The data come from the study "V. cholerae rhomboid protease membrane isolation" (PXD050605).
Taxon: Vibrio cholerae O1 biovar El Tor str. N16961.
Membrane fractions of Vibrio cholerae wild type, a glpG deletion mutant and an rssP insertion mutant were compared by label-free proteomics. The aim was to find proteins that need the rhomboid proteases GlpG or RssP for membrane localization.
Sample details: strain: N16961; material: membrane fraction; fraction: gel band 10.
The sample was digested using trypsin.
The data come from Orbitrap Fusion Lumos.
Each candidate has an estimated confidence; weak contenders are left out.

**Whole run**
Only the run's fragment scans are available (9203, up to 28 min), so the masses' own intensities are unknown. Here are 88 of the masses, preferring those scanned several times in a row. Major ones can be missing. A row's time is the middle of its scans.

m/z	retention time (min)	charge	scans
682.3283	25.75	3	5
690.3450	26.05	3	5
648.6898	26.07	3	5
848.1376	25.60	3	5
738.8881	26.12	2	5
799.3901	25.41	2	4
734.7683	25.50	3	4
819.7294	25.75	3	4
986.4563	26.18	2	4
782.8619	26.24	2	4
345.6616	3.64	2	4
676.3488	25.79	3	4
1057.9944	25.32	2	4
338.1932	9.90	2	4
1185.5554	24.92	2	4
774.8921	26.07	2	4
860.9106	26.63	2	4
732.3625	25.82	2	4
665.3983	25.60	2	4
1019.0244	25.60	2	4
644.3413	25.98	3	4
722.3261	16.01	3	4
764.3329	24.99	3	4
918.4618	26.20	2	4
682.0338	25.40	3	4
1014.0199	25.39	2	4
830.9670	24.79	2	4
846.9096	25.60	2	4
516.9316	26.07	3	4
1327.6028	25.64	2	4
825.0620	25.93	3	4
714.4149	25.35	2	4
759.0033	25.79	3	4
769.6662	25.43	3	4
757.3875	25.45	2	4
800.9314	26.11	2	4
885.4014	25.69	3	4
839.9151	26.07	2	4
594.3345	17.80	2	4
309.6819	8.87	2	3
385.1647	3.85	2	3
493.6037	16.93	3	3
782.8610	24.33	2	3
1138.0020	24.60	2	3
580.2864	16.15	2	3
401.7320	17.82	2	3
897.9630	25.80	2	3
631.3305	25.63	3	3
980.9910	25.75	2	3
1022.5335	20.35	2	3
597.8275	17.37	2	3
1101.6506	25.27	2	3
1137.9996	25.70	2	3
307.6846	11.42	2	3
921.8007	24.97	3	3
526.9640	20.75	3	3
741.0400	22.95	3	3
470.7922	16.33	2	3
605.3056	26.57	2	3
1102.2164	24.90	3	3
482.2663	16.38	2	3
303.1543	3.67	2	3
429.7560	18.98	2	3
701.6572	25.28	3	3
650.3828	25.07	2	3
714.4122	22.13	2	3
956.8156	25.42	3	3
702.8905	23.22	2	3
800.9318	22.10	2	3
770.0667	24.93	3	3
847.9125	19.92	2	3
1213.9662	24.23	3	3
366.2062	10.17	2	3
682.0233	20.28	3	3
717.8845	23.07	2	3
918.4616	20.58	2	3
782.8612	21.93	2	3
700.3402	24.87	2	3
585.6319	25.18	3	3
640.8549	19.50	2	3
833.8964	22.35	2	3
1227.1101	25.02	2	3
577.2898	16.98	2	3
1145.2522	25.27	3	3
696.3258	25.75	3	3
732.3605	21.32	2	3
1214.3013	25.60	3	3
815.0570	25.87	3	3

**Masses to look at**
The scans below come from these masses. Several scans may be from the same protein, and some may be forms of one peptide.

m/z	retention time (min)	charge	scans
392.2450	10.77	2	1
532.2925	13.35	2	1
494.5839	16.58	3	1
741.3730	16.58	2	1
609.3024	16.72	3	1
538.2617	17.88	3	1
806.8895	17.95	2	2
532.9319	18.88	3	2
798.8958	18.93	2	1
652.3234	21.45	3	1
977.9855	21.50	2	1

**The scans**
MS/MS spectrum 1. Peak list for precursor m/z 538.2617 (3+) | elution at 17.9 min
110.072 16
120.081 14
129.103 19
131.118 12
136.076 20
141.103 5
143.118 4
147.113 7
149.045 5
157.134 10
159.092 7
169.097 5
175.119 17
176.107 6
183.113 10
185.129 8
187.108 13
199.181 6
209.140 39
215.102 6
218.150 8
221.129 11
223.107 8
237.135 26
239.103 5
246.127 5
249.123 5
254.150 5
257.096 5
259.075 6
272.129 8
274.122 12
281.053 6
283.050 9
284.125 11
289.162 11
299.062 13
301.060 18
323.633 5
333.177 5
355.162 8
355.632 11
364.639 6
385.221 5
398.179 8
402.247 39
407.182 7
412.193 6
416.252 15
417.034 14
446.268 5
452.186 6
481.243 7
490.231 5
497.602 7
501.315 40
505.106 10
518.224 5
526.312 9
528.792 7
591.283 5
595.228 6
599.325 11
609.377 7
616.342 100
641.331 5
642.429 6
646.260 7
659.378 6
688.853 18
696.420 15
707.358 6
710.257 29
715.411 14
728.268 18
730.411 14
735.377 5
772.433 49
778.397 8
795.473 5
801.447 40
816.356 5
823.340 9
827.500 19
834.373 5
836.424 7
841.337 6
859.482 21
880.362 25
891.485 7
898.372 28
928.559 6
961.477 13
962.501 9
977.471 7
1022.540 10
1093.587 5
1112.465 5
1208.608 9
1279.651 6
Suggested sequence: EM(ox)AHQDIGVDVLNR [99%]
Assignments:
175.12 → y1
289.16 → y2
402.25 → y3
501.32 → y4
616.34 → y5
715.41 → y6
772.43 → y7
728.27 → b6
364.64 → b6++
898.37 → b8
1112.47 → b10
385.22 → y3-NH3
259.08 → b2-H2O
284.13 → b3-CH4SO
595.23 → b5-H2O
710.26 → b6-H2O
355.63 → b6-H2O++
823.34 → b7-H2O
834.37 → b8-CH4SO
880.36 → b8-H2O
110.07 → H immonium

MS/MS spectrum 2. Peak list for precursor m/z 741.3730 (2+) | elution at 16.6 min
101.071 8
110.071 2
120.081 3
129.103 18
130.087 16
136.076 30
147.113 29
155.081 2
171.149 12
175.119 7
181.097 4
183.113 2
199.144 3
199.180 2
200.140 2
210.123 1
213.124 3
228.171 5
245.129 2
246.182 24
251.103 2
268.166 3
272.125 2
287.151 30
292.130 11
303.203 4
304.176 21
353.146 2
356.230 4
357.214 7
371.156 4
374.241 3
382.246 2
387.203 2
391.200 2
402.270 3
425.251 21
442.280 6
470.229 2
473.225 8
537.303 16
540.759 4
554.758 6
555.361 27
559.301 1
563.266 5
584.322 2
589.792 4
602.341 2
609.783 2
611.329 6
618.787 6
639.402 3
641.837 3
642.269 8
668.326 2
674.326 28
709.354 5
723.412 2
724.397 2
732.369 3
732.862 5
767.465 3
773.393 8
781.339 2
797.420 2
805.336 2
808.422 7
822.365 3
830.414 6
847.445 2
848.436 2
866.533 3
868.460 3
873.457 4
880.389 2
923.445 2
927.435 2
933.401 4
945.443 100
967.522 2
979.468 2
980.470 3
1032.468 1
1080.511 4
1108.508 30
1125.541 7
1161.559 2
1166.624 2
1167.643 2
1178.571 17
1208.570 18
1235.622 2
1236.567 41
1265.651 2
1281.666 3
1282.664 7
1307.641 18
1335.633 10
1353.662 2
Suggested sequence: FRPGTDVGDYQVK [99%]
Assignments:
147.11 → y1
246.18 → y2
374.24 → y3
537.30 → y4
709.35 → y6
808.42 → y7
923.45 → y8
1178.57 → y11
589.79 → y11++
304.18 → b2
559.30 → b5
674.33 → b6
773.39 → b7
387.20 → b7++
830.41 → b8
945.44 → b9
473.23 → b9++
1108.51 → b10
554.76 → b10++
1236.57 → b11
618.79 → b11++
1335.63 → b12
668.33 → b12++
129.10 → y1-H2O
130.09 → y1-NH3
228.17 → y2-H2O
356.23 → y3-H2O
357.21 → y3-NH3
287.15 → b2-NH3
927.44 → b9-H2O
609.78 → b11-H2O++
1080.51 → a10
1208.57 → a11
1307.64 → a12
732.37 → precursor-H2O++
732.86 → precursor-NH3++
155.08 → internal PG
272.13 → internal DVG
292.13 → internal YQ
371.16 → internal PGTD
391.20 → internal YQV
101.07 → Q immonium
120.08 → F immonium
136.08 → Y immonium

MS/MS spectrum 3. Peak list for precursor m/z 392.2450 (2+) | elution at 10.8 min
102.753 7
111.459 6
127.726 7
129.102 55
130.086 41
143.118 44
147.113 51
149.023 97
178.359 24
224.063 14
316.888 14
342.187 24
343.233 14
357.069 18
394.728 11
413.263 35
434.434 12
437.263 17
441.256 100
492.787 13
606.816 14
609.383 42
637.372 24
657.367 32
Suggested sequence: RGQVPVK [45%]
Assignments:
147.11 → y1
343.23 → y3
342.19 → b3
441.26 → b4
637.37 → b6
129.10 → y1-H2O
130.09 → y1-NH3
413.26 → a4
609.38 → a6

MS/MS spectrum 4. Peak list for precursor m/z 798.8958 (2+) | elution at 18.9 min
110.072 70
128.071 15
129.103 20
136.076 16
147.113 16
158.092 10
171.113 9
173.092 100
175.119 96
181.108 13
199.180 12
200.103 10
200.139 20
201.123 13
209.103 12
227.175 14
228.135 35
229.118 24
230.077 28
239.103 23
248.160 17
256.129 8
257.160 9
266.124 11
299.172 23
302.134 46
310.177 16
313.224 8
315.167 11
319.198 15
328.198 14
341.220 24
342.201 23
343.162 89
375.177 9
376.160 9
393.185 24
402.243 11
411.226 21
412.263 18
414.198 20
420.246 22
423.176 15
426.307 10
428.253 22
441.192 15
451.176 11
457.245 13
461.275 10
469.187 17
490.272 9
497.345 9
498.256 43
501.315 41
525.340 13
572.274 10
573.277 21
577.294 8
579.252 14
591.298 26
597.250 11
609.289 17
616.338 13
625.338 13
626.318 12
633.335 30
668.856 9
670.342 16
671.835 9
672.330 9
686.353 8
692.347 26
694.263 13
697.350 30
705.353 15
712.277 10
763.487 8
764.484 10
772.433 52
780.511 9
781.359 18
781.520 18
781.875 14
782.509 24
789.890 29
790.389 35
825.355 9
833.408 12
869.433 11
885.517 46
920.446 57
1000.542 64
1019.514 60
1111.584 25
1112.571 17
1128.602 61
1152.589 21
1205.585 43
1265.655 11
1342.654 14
Compared with scan 1, the neutral mass is about 15.99 Da lighter. Recurring here: scan 1's y1, y3, y4, y5 and y7. Moved by the same mass: scan 1's b6 to 712.28.
Suggested sequence: EMAHQDIGVDVLNR [99%]
Assignments:
175.12 → y1
402.24 → y3
501.32 → y4
616.34 → y5
772.43 → y7
885.52 → y8
1000.54 → y9
1128.60 → y10
1265.66 → y11
633.34 → y11++
668.86 → y12++
469.19 → b4
597.25 → b5
712.28 → b6
825.36 → b7
158.09 → y1-NH3
1111.58 → y10-NH3
451.18 → b4-H2O
694.26 → b6-H2O
441.19 → a4
789.89 → precursor-H2O++
790.39 → precursor-NH3++
414.20 → internal QDIG
110.07 → H immonium

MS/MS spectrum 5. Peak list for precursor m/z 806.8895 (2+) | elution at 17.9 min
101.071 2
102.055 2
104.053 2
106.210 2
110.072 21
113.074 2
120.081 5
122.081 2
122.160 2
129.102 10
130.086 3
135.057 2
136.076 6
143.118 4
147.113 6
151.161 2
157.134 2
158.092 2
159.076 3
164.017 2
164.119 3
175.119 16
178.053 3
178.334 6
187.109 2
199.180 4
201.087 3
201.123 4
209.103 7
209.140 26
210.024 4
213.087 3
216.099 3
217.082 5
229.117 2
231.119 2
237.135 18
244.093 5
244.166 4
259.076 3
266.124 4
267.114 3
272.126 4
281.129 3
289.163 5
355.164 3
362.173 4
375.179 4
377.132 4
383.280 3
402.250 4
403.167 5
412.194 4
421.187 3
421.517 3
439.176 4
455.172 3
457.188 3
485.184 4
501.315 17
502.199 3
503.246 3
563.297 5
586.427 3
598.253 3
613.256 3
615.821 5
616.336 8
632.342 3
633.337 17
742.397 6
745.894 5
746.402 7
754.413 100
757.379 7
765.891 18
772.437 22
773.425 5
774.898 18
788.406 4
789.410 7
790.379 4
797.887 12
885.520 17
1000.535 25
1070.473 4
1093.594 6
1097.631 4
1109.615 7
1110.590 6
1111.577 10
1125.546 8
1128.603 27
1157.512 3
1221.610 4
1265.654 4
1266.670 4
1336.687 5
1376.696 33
Same neutral mass as scan 1, at another charge and at about the same time. Shared peaks include scan 1's y1, y2, y3, y4, y5 and y7.
Suggested sequence: EM(ox)AHQDIGVDVLNR [99%]
Assignments:
175.12 → y1
289.16 → y2
402.25 → y3
501.32 → y4
616.34 → y5
772.44 → y7
885.52 → y8
1000.54 → y9
1128.60 → y10
1265.65 → y11
633.34 → y11++
1336.69 → y12
485.18 → b4
421.19 → b7++
158.09 → y1-NH3
754.41 → y7-H2O
1110.59 → y10-H2O
1111.58 → y10-NH3
213.09 → b2-CH4SO
259.08 → b2-H2O
102.06 → a1
457.19 → a4
774.90 → precursor-CH4SO++
797.89 → precursor-H2O++
201.12 → internal DI-CO
209.10 → internal AH
216.10 → internal QD-CO
229.12 → internal DI
244.09 → internal QD
266.12 → internal HQ
272.13 → internal GVD
101.07 → Q immonium
104.05 → M immonium
110.07 → H immonium

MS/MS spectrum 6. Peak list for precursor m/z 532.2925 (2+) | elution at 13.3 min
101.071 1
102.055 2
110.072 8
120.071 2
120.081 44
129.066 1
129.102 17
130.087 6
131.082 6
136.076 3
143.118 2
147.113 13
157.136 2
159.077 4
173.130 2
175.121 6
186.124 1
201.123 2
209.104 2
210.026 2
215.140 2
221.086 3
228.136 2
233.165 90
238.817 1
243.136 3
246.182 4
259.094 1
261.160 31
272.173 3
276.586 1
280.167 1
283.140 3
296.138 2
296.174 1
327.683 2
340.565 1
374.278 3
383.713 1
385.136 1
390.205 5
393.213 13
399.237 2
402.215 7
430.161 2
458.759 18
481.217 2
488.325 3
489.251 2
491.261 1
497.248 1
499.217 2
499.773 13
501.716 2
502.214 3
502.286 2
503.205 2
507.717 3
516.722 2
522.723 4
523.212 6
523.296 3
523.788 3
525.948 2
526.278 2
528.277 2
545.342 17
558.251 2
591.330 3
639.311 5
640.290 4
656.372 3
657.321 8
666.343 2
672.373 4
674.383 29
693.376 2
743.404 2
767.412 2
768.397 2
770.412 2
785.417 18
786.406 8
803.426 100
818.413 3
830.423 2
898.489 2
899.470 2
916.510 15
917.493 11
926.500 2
Suggested sequence: FLEEGNKVK [99%]
Assignments:
147.11 → y1
246.18 → y2
374.28 → y3
488.33 → y4
545.34 → y5
674.38 → y6
803.43 → y7
402.22 → y7++
916.51 → y8
458.76 → y8++
261.16 → b2
390.21 → b3
818.41 → b7
129.10 → y1-H2O
130.09 → y1-NH3
656.37 → y6-H2O
785.42 → y7-H2O
786.41 → y7-NH3
393.21 → y7-H2O++
558.25 → b5-H2O
899.47 → b8-H2O
233.17 → a2
215.14 → internal LE-CO
243.14 → internal LE
259.09 → internal EE
399.24 → internal GNKV
102.06 → E immonium
120.08 → F immonium

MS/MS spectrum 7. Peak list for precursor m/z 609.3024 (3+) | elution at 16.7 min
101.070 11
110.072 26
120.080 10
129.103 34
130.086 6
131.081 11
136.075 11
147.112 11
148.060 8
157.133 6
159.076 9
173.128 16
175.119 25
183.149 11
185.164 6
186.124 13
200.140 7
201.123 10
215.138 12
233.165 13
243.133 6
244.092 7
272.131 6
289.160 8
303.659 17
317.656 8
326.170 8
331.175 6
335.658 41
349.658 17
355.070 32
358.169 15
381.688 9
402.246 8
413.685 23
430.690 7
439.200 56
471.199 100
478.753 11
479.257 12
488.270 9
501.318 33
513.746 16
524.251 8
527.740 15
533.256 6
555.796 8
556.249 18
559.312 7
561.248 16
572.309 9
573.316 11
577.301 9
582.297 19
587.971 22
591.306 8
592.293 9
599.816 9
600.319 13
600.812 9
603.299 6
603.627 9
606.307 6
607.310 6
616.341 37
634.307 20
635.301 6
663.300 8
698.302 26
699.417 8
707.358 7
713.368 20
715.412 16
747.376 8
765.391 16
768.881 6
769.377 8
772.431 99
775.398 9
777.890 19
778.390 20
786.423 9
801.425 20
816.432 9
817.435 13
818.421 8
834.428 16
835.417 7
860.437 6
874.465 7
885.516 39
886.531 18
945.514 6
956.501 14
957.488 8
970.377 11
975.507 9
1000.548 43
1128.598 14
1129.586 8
Relative to scan 5, the neutral mass is about 213.12 Da heavier. Shared peaks include scan 5's y2, y3, y4, y5, y7, y8, y9 and y10. Shifted by that mass, divided by the ion's charge: that scan's b4 to 698.30 (b6 here), b7++ to 527.74 (b9++ here).
Suggested sequence: GREM(ox)AHQDIGVDVLNR [99%]
Assignments:
175.12 → y1
289.16 → y2
402.25 → y3
501.32 → y4
616.34 → y5
715.41 → y6
772.43 → y7
885.52 → y8
1000.55 → y9
1128.60 → y10
561.25 → b5
698.30 → b6
349.66 → b6++
413.69 → b7++
471.20 → b8++
527.74 → b9++
556.25 → b10++
663.30 → b12++
769.38 → b14++
272.13 → y2-NH3
555.80 → y10-H2O++
634.31 → b6-CH4SO
587.97 → precursor-CH4SO+++
603.30 → precursor-H2O+++
603.63 → precursor-NH3+++
101.07 → Q immonium
110.07 → H immonium

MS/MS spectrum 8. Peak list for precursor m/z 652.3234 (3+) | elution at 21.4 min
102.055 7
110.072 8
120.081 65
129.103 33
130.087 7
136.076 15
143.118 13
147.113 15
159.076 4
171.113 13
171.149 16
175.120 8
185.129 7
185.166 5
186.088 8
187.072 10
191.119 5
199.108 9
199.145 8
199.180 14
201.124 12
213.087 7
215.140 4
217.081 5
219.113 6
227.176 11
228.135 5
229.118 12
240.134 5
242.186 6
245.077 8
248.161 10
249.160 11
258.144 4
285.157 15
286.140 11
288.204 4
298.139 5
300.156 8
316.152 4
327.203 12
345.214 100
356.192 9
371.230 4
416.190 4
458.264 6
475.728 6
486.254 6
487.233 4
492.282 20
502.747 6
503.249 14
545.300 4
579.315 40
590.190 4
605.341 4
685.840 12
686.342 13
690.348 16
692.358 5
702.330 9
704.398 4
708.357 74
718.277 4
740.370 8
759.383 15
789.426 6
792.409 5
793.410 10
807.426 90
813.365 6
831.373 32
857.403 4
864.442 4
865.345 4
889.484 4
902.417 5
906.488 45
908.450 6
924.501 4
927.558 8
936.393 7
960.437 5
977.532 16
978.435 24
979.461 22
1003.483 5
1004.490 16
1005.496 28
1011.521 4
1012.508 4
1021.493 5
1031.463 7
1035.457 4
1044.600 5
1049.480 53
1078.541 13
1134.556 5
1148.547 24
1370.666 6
Suggested sequence: LKEDTDEFAVVESFPTK [99%]
Assignments:
147.11 → y1
248.16 → y2
345.21 → y3
492.28 → y4
579.32 → y5
708.36 → y6
807.43 → y7
906.49 → y8
977.53 → y9
857.40 → y15++
242.19 → b2
371.23 → b3
486.25 → b4
702.33 → b6
831.37 → b7
416.19 → b7++
978.44 → b8
1049.48 → b9
1148.55 → b10
129.10 → y1-H2O
130.09 → y1-NH3
327.20 → y3-H2O
690.35 → y6-H2O
813.37 → b7-H2O
960.44 → b8-H2O
1031.46 → b9-H2O
143.12 → internal AV-CO
171.11 → internal AV
171.15 → internal VV-CO
191.12 → internal FA-CO
199.11 → internal PT
199.15 → internal VV
201.12 → internal VE-CO
217.08 → internal DT
219.11 → internal FA
229.12 → internal VE
240.13 → internal KE-H2O
245.08 → internal ED
258.14 → internal KE
298.14 → internal VES-H2O
316.15 → internal VES
102.06 → E immonium
120.08 → F immonium
Likely co-fragmented peptide: LLVDATFSPVDK, charge 2, m/z 652.86; its peaks: b2 227.18, y4 458.26, y6 692.36, y7 793.41, y8 864.44, y10 1078.54

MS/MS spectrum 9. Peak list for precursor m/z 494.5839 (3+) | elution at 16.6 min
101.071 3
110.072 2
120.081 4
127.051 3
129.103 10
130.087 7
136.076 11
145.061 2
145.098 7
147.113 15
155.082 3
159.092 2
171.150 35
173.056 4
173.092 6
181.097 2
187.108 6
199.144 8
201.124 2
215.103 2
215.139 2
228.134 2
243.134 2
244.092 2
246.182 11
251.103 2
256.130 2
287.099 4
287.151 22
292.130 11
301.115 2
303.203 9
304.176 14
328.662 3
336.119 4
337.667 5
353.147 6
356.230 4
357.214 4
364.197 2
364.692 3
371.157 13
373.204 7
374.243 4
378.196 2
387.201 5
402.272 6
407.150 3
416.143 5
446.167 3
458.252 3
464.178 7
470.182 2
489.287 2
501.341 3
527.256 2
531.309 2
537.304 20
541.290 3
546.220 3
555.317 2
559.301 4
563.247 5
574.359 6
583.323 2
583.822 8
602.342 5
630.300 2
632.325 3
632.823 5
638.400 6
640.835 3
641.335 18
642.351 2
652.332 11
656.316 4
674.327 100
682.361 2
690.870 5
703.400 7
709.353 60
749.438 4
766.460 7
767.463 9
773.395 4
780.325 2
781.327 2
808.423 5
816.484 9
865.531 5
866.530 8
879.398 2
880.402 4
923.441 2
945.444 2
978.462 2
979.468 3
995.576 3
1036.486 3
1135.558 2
Same neutral mass as scan 2, at another charge and at about the same time. Shared peaks include scan 2's b9, y1, y2, y3, y4, y6, y7 and y8.
Suggested sequence: FRPGTDVGDYQVK [99%]
Assignments:
147.11 → y1
246.18 → y2
374.24 → y3
537.30 → y4
652.33 → y5
709.35 → y6
808.42 → y7
923.44 → y8
304.18 → b2
458.25 → b4
559.30 → b5
674.33 → b6
337.67 → b6++
773.40 → b7
387.20 → b7++
945.44 → b9
129.10 → y1-H2O
130.09 → y1-NH3
356.23 → y3-H2O
357.21 → y3-NH3
287.15 → b2-NH3
541.29 → b5-H2O
656.32 → b6-H2O
328.66 → b6-H2O++
378.20 → b7-H2O++
531.31 → a5
145.06 → internal GD-CO
155.08 → internal PG
173.06 → internal GD
187.11 → internal DV-CO
215.10 → internal DV
228.13 → internal QV
256.13 → internal PGT
292.13 → internal YQ
336.12 → internal GDY
371.16 → internal PGTD
464.18 → internal GDYQ
101.07 → Q immonium
120.08 → F immonium
136.08 → Y immonium
Likely co-fragmented peptide: VVDGNEVQHVVGVK, charge 3, m/z 493.60; its peaks: b2 199.14, y3 303.20, y4 402.27, y5 501.34, y6 638.40, y7 766.46, y8 865.53, b9 978.46

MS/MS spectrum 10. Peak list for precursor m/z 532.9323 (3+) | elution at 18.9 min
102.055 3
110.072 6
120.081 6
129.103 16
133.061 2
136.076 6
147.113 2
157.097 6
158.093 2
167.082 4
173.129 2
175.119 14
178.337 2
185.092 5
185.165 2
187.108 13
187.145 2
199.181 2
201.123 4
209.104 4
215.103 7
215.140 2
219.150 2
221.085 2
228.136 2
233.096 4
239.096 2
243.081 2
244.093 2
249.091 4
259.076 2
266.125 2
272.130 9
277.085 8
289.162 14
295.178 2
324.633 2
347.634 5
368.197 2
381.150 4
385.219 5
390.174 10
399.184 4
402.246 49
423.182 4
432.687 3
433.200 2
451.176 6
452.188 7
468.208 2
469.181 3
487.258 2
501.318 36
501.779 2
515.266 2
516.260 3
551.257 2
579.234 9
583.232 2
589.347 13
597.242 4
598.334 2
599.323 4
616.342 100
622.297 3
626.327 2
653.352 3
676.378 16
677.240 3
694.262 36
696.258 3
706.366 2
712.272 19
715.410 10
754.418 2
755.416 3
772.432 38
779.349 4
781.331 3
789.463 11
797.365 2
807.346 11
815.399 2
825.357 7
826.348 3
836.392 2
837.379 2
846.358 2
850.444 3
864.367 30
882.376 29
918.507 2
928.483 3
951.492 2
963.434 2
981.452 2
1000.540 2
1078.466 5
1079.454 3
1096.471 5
Same neutral mass as scan 4, in a different charge state and at about the same time. Shared peaks include scan 4's b6, b7, y1, y3, y4, y5, y7 and y9.
Suggested sequence: EMAHQDIGVDVLNR [99%]
Assignments:
175.12 → y1
289.16 → y2
402.25 → y3
501.32 → y4
616.34 → y5
715.41 → y6
772.43 → y7
1000.54 → y9
597.24 → b5
712.27 → b6
825.36 → b7
882.38 → b8
981.45 → b9
1096.47 → b10
158.09 → y1-NH3
385.22 → y3-NH3
598.33 → y5-H2O
754.42 → y7-H2O
243.08 → b2-H2O
451.18 → b4-H2O
579.23 → b5-H2O
694.26 → b6-H2O
347.63 → b6-H2O++
807.35 → b7-H2O
864.37 → b8-H2O
432.69 → b8-H2O++
963.43 → b9-H2O
1078.47 → b10-H2O
1079.45 → b10-NH3
102.06 → a1
233.10 → a2
797.37 → a7
129.10 → internal GV-CO
157.10 → internal GV
187.11 → internal VD-CO
209.10 → internal AH
215.10 → internal VD
228.14 → internal LN
244.09 → internal QD
266.13 → internal HQ
381.15 → internal HQD
452.19 → internal AHQD
110.07 → H immonium

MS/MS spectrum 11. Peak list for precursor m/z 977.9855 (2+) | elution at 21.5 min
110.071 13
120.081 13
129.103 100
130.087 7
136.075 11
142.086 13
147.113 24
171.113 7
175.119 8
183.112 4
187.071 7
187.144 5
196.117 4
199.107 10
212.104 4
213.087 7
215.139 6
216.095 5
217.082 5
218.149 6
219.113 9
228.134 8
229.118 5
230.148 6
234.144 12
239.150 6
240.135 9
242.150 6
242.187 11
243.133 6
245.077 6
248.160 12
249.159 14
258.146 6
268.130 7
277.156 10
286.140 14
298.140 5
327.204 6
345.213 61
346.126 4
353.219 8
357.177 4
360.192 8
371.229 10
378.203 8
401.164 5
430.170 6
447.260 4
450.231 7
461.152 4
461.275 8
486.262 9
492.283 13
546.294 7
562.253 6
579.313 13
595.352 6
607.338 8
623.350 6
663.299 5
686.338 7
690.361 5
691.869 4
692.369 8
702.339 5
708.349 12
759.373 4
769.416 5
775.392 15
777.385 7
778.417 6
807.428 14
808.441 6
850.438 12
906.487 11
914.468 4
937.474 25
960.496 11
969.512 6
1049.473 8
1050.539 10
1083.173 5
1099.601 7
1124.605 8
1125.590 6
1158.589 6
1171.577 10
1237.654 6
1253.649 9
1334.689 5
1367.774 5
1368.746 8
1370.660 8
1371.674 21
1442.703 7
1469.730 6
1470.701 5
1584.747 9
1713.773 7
The same neutral mass as scan 8, at another charge and at about the same time. Shared peaks include that scan's y1, y2, y3, y4, y5, y6, y7 and y8.
Suggested sequence: LKEDTDEFAVVESFPTK [99%]
Assignments:
147.11 → y1
248.16 → y2
345.21 → y3
492.28 → y4
579.31 → y5
708.35 → y6
807.43 → y7
906.49 → y8
1124.61 → y10
1253.65 → y11
1469.73 → y13
1584.75 → y14
1713.77 → y15
242.19 → b2
371.23 → b3
486.26 → b4
702.34 → b6
1049.47 → b9
129.10 → y1-H2O
130.09 → y1-NH3
230.15 → y2-H2O
327.20 → y3-H2O
960.50 → y9-NH3
353.22 → b3-H2O
346.13 → internal EDT
461.15 → internal EDTD
120.08 → F immonium

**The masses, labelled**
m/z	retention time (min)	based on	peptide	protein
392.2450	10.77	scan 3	RGQVPVK (only a guess)	infC, if the peptide is right
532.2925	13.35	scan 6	FLEEGNKVK	infC
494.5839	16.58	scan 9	FRPGTDVGDYQVK	infC
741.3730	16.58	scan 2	FRPGTDVGDYQVK	infC
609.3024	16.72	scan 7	GREM(ox)AHQDIGVDVLNR	infC
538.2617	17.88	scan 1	EM(ox)AHQDIGVDVLNR	infC
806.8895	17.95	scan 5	EM(ox)AHQDIGVDVLNR	infC
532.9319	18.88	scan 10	EMAHQDIGVDVLNR	infC
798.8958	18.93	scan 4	EMAHQDIGVDVLNR	infC
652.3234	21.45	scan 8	LKEDTDEFAVVESFPTK	infC
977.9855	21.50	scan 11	LKEDTDEFAVVESFPTK	infC

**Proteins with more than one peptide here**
- Scans 1, 2, 4, 5, 6, 7, 8, 9, 10 and 11: 5 peptides of Translation initiation factor IF-3 (infC, O68844). These scans cover residues 102-114, 121-129 and 136-168 of its 183 residues. Scan 3 may belong here too.